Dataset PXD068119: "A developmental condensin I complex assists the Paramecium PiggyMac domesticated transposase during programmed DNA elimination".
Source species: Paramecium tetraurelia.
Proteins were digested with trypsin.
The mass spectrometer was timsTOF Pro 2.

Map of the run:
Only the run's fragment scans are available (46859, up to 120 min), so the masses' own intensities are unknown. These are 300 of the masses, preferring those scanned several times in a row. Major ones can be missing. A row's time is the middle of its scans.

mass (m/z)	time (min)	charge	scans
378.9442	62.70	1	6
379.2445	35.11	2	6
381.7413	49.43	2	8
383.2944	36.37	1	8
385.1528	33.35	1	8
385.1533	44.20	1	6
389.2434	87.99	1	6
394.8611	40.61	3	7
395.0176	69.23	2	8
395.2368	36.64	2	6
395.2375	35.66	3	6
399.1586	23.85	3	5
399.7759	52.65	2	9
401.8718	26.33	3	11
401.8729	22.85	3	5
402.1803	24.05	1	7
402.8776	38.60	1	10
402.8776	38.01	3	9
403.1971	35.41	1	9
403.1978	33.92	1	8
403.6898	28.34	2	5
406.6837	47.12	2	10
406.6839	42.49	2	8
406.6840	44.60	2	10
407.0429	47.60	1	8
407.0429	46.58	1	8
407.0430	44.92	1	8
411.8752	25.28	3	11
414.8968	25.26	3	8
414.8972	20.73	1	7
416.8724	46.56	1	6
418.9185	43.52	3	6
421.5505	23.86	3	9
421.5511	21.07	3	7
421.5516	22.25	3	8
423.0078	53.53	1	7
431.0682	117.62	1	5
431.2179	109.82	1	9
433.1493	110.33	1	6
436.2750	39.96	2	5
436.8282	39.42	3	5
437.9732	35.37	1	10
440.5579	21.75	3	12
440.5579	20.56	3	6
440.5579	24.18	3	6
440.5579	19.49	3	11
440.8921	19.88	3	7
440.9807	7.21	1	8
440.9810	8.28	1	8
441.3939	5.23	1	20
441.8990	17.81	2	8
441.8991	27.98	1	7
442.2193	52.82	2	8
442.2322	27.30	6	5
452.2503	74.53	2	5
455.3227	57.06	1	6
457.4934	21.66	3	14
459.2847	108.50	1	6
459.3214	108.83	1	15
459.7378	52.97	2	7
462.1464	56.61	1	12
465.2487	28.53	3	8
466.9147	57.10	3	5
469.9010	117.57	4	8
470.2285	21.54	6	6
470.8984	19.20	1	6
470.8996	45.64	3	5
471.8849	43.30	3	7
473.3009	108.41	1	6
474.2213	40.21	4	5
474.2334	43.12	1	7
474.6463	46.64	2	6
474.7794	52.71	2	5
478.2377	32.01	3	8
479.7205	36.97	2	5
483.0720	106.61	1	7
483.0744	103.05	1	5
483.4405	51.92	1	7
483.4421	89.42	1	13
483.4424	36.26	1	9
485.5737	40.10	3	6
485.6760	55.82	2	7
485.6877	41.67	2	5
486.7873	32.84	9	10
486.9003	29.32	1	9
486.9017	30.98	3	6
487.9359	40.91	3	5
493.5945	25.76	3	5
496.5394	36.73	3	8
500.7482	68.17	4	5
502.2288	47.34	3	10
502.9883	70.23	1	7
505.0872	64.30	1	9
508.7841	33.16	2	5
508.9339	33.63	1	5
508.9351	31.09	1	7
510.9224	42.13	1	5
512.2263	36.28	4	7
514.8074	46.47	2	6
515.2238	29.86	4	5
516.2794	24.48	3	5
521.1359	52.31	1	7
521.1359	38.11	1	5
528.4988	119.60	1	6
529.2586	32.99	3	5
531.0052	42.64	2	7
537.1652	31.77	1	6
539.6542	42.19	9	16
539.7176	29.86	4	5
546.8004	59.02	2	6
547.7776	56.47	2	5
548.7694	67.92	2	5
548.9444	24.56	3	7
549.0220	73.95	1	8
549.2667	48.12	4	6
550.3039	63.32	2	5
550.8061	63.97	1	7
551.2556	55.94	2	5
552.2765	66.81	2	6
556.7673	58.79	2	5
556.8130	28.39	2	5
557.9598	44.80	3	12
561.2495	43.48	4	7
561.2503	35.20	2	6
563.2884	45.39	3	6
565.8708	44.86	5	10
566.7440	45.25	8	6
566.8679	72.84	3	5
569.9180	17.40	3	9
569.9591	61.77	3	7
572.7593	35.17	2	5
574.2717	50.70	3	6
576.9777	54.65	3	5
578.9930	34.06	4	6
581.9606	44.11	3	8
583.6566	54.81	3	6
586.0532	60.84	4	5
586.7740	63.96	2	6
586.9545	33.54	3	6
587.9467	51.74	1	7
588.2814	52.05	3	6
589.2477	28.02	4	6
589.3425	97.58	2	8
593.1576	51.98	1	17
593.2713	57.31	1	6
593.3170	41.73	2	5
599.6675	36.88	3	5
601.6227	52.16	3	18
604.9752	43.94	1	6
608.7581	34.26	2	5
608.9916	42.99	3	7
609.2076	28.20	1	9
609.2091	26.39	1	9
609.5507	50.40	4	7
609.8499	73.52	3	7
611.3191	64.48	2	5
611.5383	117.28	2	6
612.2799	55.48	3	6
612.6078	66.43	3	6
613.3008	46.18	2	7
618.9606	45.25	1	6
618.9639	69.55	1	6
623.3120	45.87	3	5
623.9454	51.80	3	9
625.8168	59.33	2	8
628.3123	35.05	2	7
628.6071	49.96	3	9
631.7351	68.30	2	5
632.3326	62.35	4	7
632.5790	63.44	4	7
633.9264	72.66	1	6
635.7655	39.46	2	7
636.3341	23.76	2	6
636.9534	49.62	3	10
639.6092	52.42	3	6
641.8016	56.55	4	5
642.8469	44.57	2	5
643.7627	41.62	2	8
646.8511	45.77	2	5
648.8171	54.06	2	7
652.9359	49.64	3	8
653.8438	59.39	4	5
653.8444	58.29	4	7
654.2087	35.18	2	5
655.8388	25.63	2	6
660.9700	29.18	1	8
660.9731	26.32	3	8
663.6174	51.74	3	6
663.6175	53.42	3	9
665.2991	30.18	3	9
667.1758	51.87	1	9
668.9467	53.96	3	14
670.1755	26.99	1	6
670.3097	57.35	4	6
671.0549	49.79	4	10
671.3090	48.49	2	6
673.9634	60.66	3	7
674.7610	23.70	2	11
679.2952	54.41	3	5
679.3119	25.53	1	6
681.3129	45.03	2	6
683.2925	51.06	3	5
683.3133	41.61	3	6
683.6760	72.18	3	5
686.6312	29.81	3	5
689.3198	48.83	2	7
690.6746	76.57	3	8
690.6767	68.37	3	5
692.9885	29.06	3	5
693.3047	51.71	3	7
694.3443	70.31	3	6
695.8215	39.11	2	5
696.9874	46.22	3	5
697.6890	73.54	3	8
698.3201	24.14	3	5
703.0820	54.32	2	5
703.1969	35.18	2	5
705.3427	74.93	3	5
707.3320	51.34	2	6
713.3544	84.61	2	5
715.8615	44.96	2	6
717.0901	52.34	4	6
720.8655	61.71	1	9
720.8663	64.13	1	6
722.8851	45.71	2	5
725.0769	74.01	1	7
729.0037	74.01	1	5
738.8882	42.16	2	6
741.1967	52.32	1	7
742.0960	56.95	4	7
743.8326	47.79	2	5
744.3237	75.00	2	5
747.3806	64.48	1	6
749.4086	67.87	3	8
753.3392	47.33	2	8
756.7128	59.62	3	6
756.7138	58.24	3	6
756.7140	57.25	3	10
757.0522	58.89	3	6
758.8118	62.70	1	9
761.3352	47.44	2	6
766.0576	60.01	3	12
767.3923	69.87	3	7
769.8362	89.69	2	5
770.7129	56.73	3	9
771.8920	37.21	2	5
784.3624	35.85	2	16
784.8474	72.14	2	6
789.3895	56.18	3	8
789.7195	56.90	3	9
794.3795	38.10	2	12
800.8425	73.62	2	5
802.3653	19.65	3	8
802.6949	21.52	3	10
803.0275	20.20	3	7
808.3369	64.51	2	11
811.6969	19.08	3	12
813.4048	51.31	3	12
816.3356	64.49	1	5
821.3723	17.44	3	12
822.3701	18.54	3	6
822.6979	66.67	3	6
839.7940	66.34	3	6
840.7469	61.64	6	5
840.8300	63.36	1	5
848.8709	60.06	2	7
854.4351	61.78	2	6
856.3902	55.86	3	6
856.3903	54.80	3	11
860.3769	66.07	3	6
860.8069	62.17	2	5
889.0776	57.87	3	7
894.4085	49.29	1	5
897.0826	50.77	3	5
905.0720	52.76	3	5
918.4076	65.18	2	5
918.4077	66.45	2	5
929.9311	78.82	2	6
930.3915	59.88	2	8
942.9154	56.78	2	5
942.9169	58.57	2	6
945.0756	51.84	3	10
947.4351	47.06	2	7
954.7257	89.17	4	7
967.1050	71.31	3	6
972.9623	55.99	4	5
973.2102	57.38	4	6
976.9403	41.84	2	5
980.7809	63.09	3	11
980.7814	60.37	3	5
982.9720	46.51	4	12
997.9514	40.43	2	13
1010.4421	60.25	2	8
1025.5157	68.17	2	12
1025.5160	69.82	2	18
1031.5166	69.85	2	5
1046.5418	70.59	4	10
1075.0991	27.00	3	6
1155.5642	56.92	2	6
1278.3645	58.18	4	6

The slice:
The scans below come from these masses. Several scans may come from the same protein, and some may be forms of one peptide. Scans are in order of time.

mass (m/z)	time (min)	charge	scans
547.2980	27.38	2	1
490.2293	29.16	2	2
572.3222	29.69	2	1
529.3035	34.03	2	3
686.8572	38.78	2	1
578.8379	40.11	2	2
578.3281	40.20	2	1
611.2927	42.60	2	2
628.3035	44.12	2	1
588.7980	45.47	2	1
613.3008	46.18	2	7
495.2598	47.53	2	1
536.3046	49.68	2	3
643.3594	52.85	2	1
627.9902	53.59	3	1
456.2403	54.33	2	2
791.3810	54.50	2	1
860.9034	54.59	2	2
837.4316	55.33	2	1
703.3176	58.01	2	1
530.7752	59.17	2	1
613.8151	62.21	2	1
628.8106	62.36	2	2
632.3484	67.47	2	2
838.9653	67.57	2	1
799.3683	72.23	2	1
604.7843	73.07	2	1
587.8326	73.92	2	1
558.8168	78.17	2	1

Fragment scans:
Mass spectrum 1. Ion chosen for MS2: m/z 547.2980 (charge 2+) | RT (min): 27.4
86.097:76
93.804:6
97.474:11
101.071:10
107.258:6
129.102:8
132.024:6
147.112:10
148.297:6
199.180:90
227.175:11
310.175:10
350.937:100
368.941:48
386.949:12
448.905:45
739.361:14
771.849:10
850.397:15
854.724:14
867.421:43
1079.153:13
Ranked matches:
#1 LIQDQSVYK (prob. 85%)
Source protein: Vacuolar ATP synthase subunit E (GSPATT00003917001, A0ECN1)
Fragment ions: 86.10 immonium L/I; 101.07 immonium Q; 129.10 y1-H2O; 147.11 y1; 199.18 a2; 227.18 b2; 310.18 y2; 739.36 y6; 850.40 y7-NH3; 867.42 y7

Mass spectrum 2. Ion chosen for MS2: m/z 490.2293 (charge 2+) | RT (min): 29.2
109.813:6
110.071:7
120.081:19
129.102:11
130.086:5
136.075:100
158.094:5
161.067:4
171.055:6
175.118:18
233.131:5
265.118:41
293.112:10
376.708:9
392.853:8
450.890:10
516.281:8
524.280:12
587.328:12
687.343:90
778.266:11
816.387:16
Ranked matches:
#1 YEYSYVR (prob. 98%)
Source protein: Calpain catalytic domain-containing protein (GSPATT00007090001, A0CDL2)
Fragment ions: 136.08 immonium Y; 158.09 y1-NH3; 175.12 y1; 265.12 a2; 293.11 b2; 524.28 y4; 687.34 y5; 816.39 y6

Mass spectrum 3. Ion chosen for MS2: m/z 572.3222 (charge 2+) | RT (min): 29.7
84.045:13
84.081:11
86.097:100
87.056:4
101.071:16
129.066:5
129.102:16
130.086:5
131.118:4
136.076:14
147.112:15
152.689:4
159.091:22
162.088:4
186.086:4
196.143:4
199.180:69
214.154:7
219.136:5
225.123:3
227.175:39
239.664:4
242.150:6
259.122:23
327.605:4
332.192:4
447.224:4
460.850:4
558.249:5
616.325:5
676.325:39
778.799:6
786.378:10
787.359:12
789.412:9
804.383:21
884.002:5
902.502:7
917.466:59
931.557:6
Ranked matches:
#1 LLLQTQDANK (prob. 99%)
Source protein: ADP,ATP carrier protein (GSPATT00032993001, A0BX73)
Fragment ions: 84.05 immonium Q-NH3; 84.08 immonium K-NH3; 86.10 immonium L/I; 87.06 immonium N; 101.07 immonium Q; 129.10 y1-H2O; 130.09 y1-NH3; 147.11 y1; 186.09 int AN; 199.18 a2; 214.15 int LQ-CO; 227.18 b2; 242.15 int LQ; 332.19 y3; 447.22 y4; 558.25 y5-NH3; 676.33 y6; 786.38 y7-H2O; 787.36 y7-NH3; 804.38 y7; 917.47 y8

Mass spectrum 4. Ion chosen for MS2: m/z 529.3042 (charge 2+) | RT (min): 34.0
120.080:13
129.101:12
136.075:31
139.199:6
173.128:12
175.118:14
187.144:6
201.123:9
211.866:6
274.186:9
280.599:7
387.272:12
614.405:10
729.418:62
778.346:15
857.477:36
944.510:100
Ranked matches:
#1 ISQDNIIVR (prob. 99%)
Source protein: Transmembrane protein (GSPATT00039651001, A0DLV2)
Fragment ions: 173.13 a2; 175.12 y1; 201.12 b2; 274.19 y2; 387.27 y3; 614.41 y5; 729.42 y6; 857.48 y7; 944.51 y8

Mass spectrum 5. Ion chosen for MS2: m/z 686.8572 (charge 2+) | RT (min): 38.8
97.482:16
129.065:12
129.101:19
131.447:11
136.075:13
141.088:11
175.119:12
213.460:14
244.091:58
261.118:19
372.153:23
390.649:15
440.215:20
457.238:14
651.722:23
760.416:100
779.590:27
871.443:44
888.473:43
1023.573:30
Ranked matches:
#1 QDQLQLEKENK (prob. 90%)
Source protein: Transmembrane protein (GSPATT00011478001, A0CYL0)
Fragment ions: 129.10 y1-H2O; 244.09 b2; 372.15 b3; 760.42 y6; 871.44 y7-NH3; 888.47 y7

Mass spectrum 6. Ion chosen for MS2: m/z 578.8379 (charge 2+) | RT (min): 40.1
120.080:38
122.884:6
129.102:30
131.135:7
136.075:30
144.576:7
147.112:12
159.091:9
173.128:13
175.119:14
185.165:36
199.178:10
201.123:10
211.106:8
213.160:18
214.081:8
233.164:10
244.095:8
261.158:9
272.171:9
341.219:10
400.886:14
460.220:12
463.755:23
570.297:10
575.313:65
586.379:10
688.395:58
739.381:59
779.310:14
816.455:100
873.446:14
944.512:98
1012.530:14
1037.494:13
Ranked matches:
#1 IVQQISALER (prob. 99%)
Source protein: a variant or close relative of Uncharacterized protein (GSPATT00033880001, A0C0T7)
Fragment ions: 173.13 int IS-CO; 175.12 y1; 185.17 a2; 201.12 int IS; 213.16 b2; 341.22 b3; 463.76 y8-H2O++; 575.31 y5; 688.40 y6; 816.46 y7; 944.51 y8

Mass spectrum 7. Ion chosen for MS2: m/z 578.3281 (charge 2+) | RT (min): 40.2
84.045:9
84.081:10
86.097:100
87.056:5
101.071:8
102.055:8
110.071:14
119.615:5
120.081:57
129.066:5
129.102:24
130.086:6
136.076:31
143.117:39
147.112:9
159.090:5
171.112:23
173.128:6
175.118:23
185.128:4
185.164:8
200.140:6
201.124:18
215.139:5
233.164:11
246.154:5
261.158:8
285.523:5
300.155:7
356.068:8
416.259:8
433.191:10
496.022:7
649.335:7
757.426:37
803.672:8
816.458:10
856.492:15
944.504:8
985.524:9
Ranked matches:
#1 GIEVNQVQIR (prob. 99%)
Source protein: Uncharacterized protein (GSPATT00005288001, A0BPS1)
Fragment ions: 84.05 immonium E-H2O; 86.10 immonium L/I; 87.06 immonium N; 101.07 immonium Q; 102.06 immonium E; 143.12 a2; 171.11 b2; 175.12 y1; 300.16 b3; 416.26 y3; 757.43 y6; 856.49 y7; 985.52 y8

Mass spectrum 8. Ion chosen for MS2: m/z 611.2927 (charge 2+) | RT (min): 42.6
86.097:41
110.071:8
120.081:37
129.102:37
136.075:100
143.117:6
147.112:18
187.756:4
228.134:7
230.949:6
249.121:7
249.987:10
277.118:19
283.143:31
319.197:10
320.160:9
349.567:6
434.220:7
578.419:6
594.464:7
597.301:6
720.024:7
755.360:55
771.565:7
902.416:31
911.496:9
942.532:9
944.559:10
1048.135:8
Ranked matches:
#1 GVYFGTYDTAK (prob. 99%)
Source protein: ADP,ATP carrier protein (GSPATT00032993001, A0BX73)
Fragment ions: 120.08 immonium F; 129.10 a2; 136.08 immonium Y; 147.11 y1; 319.20 y3; 320.16 b3; 434.22 y4; 755.36 y7; 902.42 y8

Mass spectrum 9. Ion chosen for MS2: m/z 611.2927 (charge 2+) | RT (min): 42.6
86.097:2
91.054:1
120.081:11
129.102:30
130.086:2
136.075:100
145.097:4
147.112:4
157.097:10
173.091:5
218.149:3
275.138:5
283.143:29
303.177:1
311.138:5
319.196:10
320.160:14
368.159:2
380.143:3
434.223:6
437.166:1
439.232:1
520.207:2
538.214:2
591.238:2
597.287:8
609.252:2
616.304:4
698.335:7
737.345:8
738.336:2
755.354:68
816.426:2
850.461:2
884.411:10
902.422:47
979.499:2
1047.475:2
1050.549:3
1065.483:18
Same precursor as scan 8 and at about the same time. The peaks in common include scan 8's b3, y1, y3, y4, y7 and y8.
Ranked matches:
#1 GVYFGTYDTAK (prob. 99%)
Source protein: ADP,ATP carrier protein (GSPATT00032993001, A0BX73)
Fragment ions: 120.08 immonium F; 129.10 a2; 130.09 y1-NH3; 136.08 immonium Y; 145.10 int TA-CO; 147.11 y1; 157.10 b2; 173.09 int TA; 218.15 y2; 283.14 int YF-CO; 311.14 int YF; 319.20 y3; 320.16 b3; 368.16 int YFG; 380.14 int TYD; 434.22 y4; 437.17 int GTYD; 597.29 y5; 698.34 y6; 737.35 y7-H2O; 755.35 y7; 884.41 y8-H2O; 902.42 y8; 1047.48 y9-H2O; 1065.48 y9

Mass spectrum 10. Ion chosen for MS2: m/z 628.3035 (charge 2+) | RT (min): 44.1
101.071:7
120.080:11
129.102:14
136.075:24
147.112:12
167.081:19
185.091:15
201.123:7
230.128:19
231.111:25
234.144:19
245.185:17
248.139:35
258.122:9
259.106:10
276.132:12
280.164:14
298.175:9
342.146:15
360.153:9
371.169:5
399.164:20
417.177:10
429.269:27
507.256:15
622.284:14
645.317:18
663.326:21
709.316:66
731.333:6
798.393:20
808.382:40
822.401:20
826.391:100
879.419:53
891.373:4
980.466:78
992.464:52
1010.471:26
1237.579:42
Ranked matches:
#1 QFTGLSDC[+57.0215]LSK (prob. 99%)
Source protein: ADP,ATP carrier protein (GSPATT00032993001, A0BX73)
Fragment ions: 101.07 a1; 120.08 immonium F; 129.10 y1-H2O; 147.11 y1; 201.12 int LS; 234.14 y2; 248.14 a2; 258.12 b2-H2O; 259.11 b2-NH3; 276.13 b2; 360.15 b3-NH3; 417.18 b4-NH3; 507.26 y4; 622.28 y5; 709.32 y6; 731.33 b7-H2O; 822.40 y7; 879.42 y8; 980.47 y9

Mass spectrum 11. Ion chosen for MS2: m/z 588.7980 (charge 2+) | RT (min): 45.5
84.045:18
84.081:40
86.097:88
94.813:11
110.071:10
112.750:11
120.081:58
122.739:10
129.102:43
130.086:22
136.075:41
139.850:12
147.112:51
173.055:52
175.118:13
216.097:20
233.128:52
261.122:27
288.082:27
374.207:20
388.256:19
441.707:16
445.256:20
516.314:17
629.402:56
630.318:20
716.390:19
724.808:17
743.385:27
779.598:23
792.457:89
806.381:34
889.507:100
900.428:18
Ranked matches:
#1 DGDPYIQGALK (prob. 99%)
Source protein: NADH dehydrogenase [ubiquinone] flavoprotein 1, mitochondrial (GSPATT00021369001, A0DXG9)
Fragment ions: 84.05 immonium Q-NH3; 84.08 immonium K-NH3; 86.10 immonium L/I; 129.10 y1-H2O; 130.09 y1-NH3; 136.08 immonium Y; 147.11 y1; 173.06 b2; 233.13 int PY-CO; 261.12 int PY; 288.08 b3; 374.21 int PYI; 388.26 y4; 445.26 y8++; 516.31 y5; 629.40 y6; 630.32 int PYIQGA; 792.46 y7; 889.51 y8

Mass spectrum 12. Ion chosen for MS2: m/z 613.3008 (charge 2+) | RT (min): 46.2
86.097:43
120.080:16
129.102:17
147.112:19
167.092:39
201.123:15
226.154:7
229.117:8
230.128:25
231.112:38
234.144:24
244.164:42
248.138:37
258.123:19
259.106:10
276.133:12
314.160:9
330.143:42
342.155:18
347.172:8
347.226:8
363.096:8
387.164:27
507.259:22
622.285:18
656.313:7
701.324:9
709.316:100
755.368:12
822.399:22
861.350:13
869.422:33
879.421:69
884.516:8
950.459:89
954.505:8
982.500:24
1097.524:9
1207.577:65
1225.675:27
Ranked matches:
#1 QFAGLSDC[+57.0215]LSK (prob. 99%)
Source protein: a variant or close relative of ADP,ATP carrier protein (GSPATT00032993001, A0BX73)
Fragment ions: 86.10 immonium L/I; 120.08 immonium F; 129.10 y1-H2O; 147.11 y1; 201.12 int LS; 234.14 y2; 248.14 a2; 258.12 b2-H2O; 259.11 b2-NH3; 276.13 b2; 330.14 b3-NH3; 347.17 b3; 347.23 y3; 363.10 int SDC[+57.0215]; 387.16 b4-NH3; 507.26 y4; 622.29 y5; 701.32 b7-H2O; 709.32 y6; 822.40 y7; 861.35 b8-H2O; 879.42 y8; 950.46 y9; 1097.52 y10

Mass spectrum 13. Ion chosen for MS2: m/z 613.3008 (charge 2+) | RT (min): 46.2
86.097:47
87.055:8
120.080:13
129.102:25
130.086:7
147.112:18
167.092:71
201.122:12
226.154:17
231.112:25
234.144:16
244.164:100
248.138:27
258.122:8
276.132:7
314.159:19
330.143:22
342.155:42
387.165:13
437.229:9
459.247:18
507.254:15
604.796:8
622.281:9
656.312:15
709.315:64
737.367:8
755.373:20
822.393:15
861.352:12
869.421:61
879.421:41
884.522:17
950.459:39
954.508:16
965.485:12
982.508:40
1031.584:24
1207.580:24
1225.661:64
Same precursor as scan 12 and at about the same time. Shared peaks include that scan's y1, y2, y4, y5, y6, y7, y8 and y9.
Ranked matches:
#1 QFAGLSDC[+57.0215]LSK (prob. 99%)
Source protein: a variant or close relative of ADP,ATP carrier protein (GSPATT00032993001, A0BX73)
Fragment ions: 86.10 immonium L/I; 120.08 immonium F; 129.10 y1-H2O; 130.09 y1-NH3; 147.11 y1; 234.14 y2; 248.14 a2; 258.12 b2-H2O; 276.13 b2; 330.14 b3-NH3; 387.17 b4-NH3; 507.25 y4; 622.28 y5; 709.32 y6; 822.39 y7; 861.35 b8-H2O; 879.42 y8; 950.46 y9

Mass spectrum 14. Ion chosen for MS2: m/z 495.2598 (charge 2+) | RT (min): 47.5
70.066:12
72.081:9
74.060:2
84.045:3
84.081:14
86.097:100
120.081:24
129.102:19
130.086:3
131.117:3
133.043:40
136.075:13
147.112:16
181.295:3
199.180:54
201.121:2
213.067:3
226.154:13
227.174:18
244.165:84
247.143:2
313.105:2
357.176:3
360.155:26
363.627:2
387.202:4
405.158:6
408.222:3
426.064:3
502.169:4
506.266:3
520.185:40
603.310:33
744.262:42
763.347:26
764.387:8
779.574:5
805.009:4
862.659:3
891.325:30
Ranked matches:
#1 LLC[+57.0215]PFDPK (prob. 99%)
Source protein: ADP,ATP carrier protein (GSPATT00032993001, A0BX73)
Fragment ions: 70.07 immonium P; 84.08 immonium K-NH3; 86.10 immonium L/I; 120.08 immonium F; 129.10 y1-H2O; 130.09 y1-NH3; 133.04 immonium C(cam); 147.11 y1; 199.18 a2; 226.15 y2-H2O; 227.17 b2; 244.17 y2; 360.16 int PFD; 387.20 b3; 405.16 int C[+57.0215]PF; 520.19 int C[+57.0215]PFD; 603.31 y5; 763.35 y6

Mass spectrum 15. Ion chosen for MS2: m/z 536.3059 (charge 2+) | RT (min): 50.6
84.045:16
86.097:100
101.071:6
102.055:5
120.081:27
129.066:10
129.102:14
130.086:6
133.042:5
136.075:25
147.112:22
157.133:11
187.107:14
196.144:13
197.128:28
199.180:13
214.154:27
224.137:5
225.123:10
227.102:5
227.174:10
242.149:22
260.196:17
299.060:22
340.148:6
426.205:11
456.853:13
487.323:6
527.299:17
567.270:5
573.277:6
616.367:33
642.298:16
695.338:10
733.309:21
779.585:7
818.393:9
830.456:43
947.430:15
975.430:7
Ranked matches:
#1 QIDVEQVLK (prob. 99%)
Source protein: Uncharacterized protein (GSPATT00033880001, A0C0T7)
Fragment ions: 84.05 immonium E-H2O; 86.10 immonium L/I; 101.07 a1; 102.06 immonium E; 129.10 y1-H2O; 130.09 y1-NH3; 147.11 y1; 214.15 a2; 224.14 b2-H2O; 225.12 b2-NH3; 242.15 b2; 260.20 y2; 340.15 b3-NH3; 487.32 y4; 527.30 precursor-H2O++; 567.27 b5-H2O; 616.37 y5; 695.34 b6-H2O; 830.46 y7

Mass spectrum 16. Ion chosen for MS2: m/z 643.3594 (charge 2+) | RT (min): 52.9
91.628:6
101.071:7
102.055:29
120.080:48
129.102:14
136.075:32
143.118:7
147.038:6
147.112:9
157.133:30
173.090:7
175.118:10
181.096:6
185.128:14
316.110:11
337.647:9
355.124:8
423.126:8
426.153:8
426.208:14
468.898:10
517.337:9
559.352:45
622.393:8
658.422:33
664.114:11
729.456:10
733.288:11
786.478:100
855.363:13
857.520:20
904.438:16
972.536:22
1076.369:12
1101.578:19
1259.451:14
Ranked matches:
#1 LAEDAGAVGTILR (prob. 99%)
Source protein: Carboxypeptidase Q (GSPATT00027487001, A0EIL7)
Fragment ions: 102.06 immonium E; 157.13 a2; 175.12 y1; 185.13 b2; 316.11 int AED; 559.35 y5; 658.42 y6; 729.46 y7; 786.48 y8; 857.52 y9; 972.54 y10; 1101.58 y11

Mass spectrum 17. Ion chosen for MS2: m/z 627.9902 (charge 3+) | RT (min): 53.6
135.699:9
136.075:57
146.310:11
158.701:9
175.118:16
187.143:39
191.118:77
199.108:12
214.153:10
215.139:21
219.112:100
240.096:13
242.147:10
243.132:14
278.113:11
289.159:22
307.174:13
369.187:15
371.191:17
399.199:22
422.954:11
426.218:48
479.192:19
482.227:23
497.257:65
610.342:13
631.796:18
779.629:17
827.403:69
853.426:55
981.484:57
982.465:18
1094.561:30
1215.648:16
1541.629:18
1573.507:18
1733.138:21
Ranked matches:
#1 FAAQLEQLQENIAHNR (prob. 99%)
Source protein: Trichocyst matrix protein T1-F (T1F, Q27172)
Fragment ions: 175.12 y1; 191.12 a2; 214.15 int QL-CO; 215.14 int LE-CO; 219.11 b2; 242.15 int QL; 243.13 int LE; 289.16 y2; 371.19 int QLE; 426.22 y3; 497.26 y4; 610.34 y5; 853.43 y7; 981.48 y8; 1094.56 y9

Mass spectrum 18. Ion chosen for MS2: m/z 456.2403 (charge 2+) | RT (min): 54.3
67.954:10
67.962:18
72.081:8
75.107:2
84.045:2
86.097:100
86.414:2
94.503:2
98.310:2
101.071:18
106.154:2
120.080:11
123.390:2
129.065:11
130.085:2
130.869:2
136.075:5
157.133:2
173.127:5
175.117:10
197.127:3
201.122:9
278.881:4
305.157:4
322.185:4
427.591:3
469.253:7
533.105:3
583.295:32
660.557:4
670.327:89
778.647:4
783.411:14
Ranked matches:
#1 GALSNFFR (prob. 99%)
Source protein: ADP,ATP carrier protein (GSPATT00032993001, A0BX73)
Fragment ions: 86.10 immonium L/I; 101.07 a2; 120.08 immonium F; 129.07 b2; 173.13 int LS-CO; 175.12 y1; 201.12 int LS; 305.16 y2-NH3; 322.19 y2; 469.25 y3; 583.30 y4; 670.33 y5; 783.41 y6

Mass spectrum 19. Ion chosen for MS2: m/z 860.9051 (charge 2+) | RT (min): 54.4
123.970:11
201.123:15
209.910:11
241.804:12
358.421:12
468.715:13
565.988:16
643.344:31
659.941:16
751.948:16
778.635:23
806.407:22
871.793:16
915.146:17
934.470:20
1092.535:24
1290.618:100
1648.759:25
Ranked matches:
#1 DLSDPTGTQYPEELR (prob. 90%)
Source protein: Uncharacterized protein (GSPATT00032881001, A0BWW2)
Fragment ions: 201.12 a2; 643.34 y5; 806.41 y6; 934.47 y7; 1092.54 y9

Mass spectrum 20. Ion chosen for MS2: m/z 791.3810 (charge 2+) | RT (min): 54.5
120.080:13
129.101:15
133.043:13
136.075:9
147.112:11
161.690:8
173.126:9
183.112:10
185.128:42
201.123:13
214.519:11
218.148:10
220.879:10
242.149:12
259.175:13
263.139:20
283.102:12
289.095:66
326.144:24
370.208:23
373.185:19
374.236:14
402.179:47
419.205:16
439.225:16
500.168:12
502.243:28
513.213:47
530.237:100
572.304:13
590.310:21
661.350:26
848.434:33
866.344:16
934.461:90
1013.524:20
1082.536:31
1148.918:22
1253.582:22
Ranked matches:
#1 LSEGNFSWASEGVAK (prob. 99%)
Source protein: 40S ribosomal protein S8 (GSPATT00009374001, A0CQF9)
Fragment ions: 120.08 immonium F; 129.10 y1-H2O; 147.11 y1; 173.13 a2; 183.11 b2-H2O; 201.12 b2; 218.15 y2; 374.24 y4; 572.30 y6-H2O; 590.31 y6; 661.35 y7; 934.46 y9

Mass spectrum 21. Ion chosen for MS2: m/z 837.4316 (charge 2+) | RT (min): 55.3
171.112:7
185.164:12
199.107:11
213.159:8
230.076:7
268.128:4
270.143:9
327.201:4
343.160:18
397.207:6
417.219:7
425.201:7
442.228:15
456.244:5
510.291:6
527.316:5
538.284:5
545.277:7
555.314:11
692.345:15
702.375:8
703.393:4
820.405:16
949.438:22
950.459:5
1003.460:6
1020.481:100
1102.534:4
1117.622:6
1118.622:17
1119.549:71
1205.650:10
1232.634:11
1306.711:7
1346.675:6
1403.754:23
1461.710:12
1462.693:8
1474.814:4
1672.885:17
Ranked matches:
#1 VIDNLVAEQFQNQR (prob. 99%)
Source protein: 40S ribosomal protein S8 (GSPATT00009374001, A0CQF9)
Fragment ions: 171.11 int VA; 185.16 a2; 213.16 b2; 230.08 int DN; 327.20 int NLV; 343.16 int IDN; 417.22 y3; 425.20 b4-NH3; 442.23 b4; 456.24 int IDNL; 527.32 a5; 538.28 b5-NH3; 545.28 y4; 555.31 b5; 692.35 y5; 820.41 y6; 949.44 y7; 1003.46 y8-NH3; 1020.48 y8; 1119.55 y9; 1232.63 y10; 1346.68 y11; 1461.71 y12

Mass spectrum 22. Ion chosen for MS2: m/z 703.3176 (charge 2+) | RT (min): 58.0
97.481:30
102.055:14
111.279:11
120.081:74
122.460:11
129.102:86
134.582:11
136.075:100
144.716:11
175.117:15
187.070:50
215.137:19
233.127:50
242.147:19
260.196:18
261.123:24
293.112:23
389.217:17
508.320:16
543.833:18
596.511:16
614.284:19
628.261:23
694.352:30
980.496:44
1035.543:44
Ranked matches: none found

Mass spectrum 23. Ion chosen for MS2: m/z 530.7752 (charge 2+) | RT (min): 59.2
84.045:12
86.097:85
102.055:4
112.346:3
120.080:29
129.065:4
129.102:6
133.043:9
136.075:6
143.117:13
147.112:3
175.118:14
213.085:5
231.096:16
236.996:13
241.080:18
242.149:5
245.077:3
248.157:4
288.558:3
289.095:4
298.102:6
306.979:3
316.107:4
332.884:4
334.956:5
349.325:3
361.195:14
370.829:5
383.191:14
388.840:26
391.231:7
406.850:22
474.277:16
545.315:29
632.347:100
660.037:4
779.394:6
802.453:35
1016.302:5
Ranked matches:
#1 EEGLSALWR (prob. 99%)
Source protein: ADP,ATP carrier protein (GSPATT00032993001, A0BX73)
Fragment ions: 84.05 immonium E-H2O; 86.10 immonium L/I; 102.06 a1; 175.12 y1; 231.10 a2; 241.08 b2-H2O; 298.10 b3-H2O; 316.11 b3; 361.20 y2; 474.28 y3; 545.32 y4; 632.35 y5; 802.45 y7

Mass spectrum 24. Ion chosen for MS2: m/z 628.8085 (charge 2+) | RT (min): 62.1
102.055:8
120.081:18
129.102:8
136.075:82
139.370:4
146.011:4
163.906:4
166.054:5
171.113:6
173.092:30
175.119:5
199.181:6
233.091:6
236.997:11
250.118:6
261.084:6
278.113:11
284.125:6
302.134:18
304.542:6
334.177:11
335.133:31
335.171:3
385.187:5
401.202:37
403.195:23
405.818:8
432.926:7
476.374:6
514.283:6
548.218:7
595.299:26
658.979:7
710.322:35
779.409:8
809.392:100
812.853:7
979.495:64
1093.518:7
Ranked matches:
#1 YNGIVDC[+57.0215]FIR (prob. 99%)
Source protein: ADP,ATP carrier protein (GSPATT00032993001, A0BX73)
Fragment ions: 120.08 immonium F; 136.08 immonium Y; 171.11 int GI; 175.12 y1; 250.12 a2; 261.08 b2-NH3; 278.11 b2; 335.13 b3; 595.30 y4; 710.32 y5; 809.39 y6; 979.50 y8

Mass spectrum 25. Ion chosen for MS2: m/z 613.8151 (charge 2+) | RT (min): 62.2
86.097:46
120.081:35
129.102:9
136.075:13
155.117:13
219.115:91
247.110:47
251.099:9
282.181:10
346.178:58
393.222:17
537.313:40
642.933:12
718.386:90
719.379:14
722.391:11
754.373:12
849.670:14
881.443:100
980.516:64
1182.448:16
Ranked matches:
#1 M[+15.9949]VVYPLDFAR (prob. 99%)
Source protein: ADP,ATP carrier protein (GSPATT00032993001, A0BX73)
Fragment ions: 86.10 immonium L/I; 120.08 immonium F; 136.08 immonium Y; 219.12 a2; 247.11 b2; 282.18 b3-CH4SO; 346.18 b3; 393.22 y3; 718.39 y6; 719.38 b6; 881.44 y7; 980.52 y8

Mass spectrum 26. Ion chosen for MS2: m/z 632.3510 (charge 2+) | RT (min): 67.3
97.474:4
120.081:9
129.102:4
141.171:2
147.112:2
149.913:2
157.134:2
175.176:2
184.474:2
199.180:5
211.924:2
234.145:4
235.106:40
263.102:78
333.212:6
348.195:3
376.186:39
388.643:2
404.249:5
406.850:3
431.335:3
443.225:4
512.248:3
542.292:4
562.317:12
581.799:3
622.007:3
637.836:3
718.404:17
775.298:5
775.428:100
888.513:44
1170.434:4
Ranked matches:
#1 DFLIGGVSAAVSK (prob. 99%)
Source protein: a variant or close relative of ADP,ATP carrier protein (GSPATT00032993001, A0BX73)
Fragment ions: 120.08 immonium F; 129.10 y1-H2O; 147.11 y1; 234.15 y2; 235.11 a2; 263.10 b2; 333.21 y3; 376.19 b3; 404.25 y4; 562.32 y6; 718.40 y8; 775.43 y9; 888.51 y10

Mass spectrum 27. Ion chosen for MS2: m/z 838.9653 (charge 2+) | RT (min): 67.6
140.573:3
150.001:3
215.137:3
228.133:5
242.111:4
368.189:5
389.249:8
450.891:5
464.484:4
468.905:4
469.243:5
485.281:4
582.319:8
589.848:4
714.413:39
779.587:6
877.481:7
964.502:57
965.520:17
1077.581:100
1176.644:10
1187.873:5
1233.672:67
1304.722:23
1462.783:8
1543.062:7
Ranked matches:
#1 ITGTAGVISYPLDTIR (prob. 99%)
Source protein: ADP,ATP carrier protein (GSPATT00032993001, A0BX73)
Fragment ions: 215.14 b2; 228.13 int AGV; 389.25 y3; 582.32 b7-H2O; 714.41 y6; 877.48 y7; 964.50 y8; 1077.58 y9; 1176.64 y10; 1233.67 y11; 1304.72 y12; 1462.78 y14

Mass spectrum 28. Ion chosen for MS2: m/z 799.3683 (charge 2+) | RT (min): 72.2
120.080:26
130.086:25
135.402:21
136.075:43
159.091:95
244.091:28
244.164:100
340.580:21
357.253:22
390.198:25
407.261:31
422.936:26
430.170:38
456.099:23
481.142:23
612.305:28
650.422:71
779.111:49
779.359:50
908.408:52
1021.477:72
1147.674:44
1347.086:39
Ranked matches:
#1 ENWFLENFQNEK (prob. 99%)
Source protein: C-CAP/cofactor C-like domain-containing protein (GSPATT00005448001, A0BQ80)
Fragment ions: 120.08 immonium F; 130.09 y1-NH3; 159.09 immonium W; 244.09 b2; 390.20 y3; 430.17 b3; 779.36 y6; 908.41 y7; 1021.48 y8

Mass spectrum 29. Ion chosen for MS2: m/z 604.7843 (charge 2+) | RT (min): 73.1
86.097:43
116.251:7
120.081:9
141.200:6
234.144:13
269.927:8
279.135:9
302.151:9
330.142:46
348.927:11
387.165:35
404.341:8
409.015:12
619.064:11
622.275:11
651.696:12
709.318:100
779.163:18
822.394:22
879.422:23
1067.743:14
Compared with scan 12, this peptide measures about 17.03 Da lighter. The peaks in common include scan 12's y2, y5, y6, y7 and y8. Moved by the same mass: that scan's b3 to 330.14.
Ranked matches:
#1 [-17.0265]-QFAGLSDC[+57.0215]LSK (prob. 99%)
Source protein: a variant or close relative of ADP,ATP carrier protein (GSPATT00032993001, A0BX73)
Fragment ions: 86.10 immonium L/I; 120.08 immonium F; 234.14 y2; 302.15 a3; 330.14 b3; 387.17 b4; 622.28 y5; 709.32 y6; 822.39 y7; 879.42 y8

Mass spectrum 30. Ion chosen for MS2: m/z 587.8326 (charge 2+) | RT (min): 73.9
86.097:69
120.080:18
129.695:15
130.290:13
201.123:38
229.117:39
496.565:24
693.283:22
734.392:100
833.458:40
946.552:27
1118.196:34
Ranked matches:
#1 DILVAFNNLR (prob. 60%)
#2 DIIVAFNNLR (prob. 25%)
Leucine and isoleucine cannot be told apart here.
Source protein: Trichocyst matrix protein T1-F (T1F, Q27172)
Fragment ions for the leading candidate: 86.10 immonium L/I; 120.08 immonium F; 201.12 a2; 229.12 b2; 734.39 y6; 833.46 y7; 946.55 y8

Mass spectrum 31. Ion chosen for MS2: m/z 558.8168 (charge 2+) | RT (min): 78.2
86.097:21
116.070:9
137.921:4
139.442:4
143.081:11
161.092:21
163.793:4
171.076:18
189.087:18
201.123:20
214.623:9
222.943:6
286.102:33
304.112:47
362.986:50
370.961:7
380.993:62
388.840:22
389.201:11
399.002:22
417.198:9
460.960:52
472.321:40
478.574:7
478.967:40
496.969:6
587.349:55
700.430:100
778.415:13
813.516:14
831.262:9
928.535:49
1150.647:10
Ranked matches:
#1 STDIIDAILR (prob. 99%)
Source protein: NADH dehydrogenase [ubiquinone] flavoprotein 1, mitochondrial (GSPATT00021369001, A0DXG9)
Fragment ions: 86.10 immonium L/I; 161.09 a2; 171.08 b2-H2O; 189.09 b2; 286.10 b3-H2O; 304.11 b3; 389.20 a4; 417.20 b4; 472.32 y4; 587.35 y5; 700.43 y6; 813.52 y7; 928.54 y8

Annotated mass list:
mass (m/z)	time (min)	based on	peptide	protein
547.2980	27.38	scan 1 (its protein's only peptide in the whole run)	LIQDQSVYK	Vacuolar ATP synthase subunit E (A0ECN1) (rests on one peptide)
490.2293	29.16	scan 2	YEYSYVR	Calpain catalytic domain-containing protein (A0CDL2)
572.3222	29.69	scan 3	LLLQTQDANK	ADP,ATP carrier protein (A0BX73)
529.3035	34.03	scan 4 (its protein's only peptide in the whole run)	ISQDNIIVR	Transmembrane protein (A0DLV2) (rests on one peptide)
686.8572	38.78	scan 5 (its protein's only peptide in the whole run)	QDQLQLEKENK	Transmembrane protein (A0CYL0) (rests on one peptide)
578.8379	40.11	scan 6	IVQQISALER	a variant or close relative of Uncharacterized protein (A0C0T7)
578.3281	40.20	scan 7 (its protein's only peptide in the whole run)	GIEVNQVQIR	Uncharacterized protein (A0BPS1) (rests on one peptide)
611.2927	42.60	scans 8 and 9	GVYFGTYDTAK	ADP,ATP carrier protein (A0BX73)
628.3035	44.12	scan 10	QFTGLSDC[+57.0215]LSK	ADP,ATP carrier protein (A0BX73)
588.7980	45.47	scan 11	DGDPYIQGALK	NADH dehydrogenase [ubiquinone] flavoprotein 1, mitochondrial (A0DXG9)
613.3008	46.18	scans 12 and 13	QFAGLSDC[+57.0215]LSK	a variant or close relative of ADP,ATP carrier protein (A0BX73)
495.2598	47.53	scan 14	LLC[+57.0215]PFDPK	ADP,ATP carrier protein (A0BX73)
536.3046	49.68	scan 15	QIDVEQVLK	Uncharacterized protein (A0C0T7)
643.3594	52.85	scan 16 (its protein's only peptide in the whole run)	LAEDAGAVGTILR	Carboxypeptidase Q (A0EIL7) (rests on one peptide)
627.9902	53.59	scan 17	FAAQLEQLQENIAHNR	T1F
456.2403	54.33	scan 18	GALSNFFR	ADP,ATP carrier protein (A0BX73)
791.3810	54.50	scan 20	LSEGNFSWASEGVAK	40S ribosomal protein S8 (A0CQF9)
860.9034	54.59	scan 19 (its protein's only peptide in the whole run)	DLSDPTGTQYPEELR	Uncharacterized protein (A0BWW2) (rests on one peptide)
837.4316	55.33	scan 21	VIDNLVAEQFQNQR	40S ribosomal protein S8 (A0CQF9)
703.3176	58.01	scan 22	unlabelled	-
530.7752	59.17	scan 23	EEGLSALWR	ADP,ATP carrier protein (A0BX73)
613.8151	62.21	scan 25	M[+15.9949]VVYPLDFAR	ADP,ATP carrier protein (A0BX73)
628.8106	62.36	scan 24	YNGIVDC[+57.0215]FIR	ADP,ATP carrier protein (A0BX73)
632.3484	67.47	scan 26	DFLIGGVSAAVSK	a variant or close relative of ADP,ATP carrier protein (A0BX73)
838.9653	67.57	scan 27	ITGTAGVISYPLDTIR	ADP,ATP carrier protein (A0BX73)
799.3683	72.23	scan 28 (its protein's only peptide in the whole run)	ENWFLENFQNEK	C-CAP/cofactor C-like domain-containing protein (A0BQ80) (rests on one peptide)
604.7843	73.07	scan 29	[-17.0265]-QFAGLSDC[+57.0215]LSK	a variant or close relative of ADP,ATP carrier protein (A0BX73)
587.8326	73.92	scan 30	DILVAFNNLR (I or L uncertain)	T1F
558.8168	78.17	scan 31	STDIIDAILR	NADH dehydrogenase [ubiquinone] flavoprotein 1, mitochondrial (A0DXG9)

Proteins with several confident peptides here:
- Scans 3, 8, 9, 10, 12, 13, 14, 18, 23, 24, 25, 26, 27 and 29: 11 peptides of ADP,ATP carrier protein (GSPATT00032993001, A0BX73) or of its close relatives.
- Scans 6 and 15: 2 peptides of Uncharacterized protein (GSPATT00033880001, A0C0T7) or of its close relatives.
- Scans 11 and 31: 2 peptides of NADH dehydrogenase [ubiquinone] flavoprotein 1, mitochondrial (GSPATT00021369001, A0DXG9). These scans cover residues 37-47 and 350-359 of its 463 residues.
- Scans 17 and 30: 2 peptides of Trichocyst matrix protein T1-F (T1F, Q27172). These scans cover residues 126-141 and 234-243 of its 368 residues.
- Scans 20 and 21: 2 peptides of 40S ribosomal protein S8 (GSPATT00009374001, A0CQF9). These scans cover residues 62-76 and 157-170 of its 207 residues.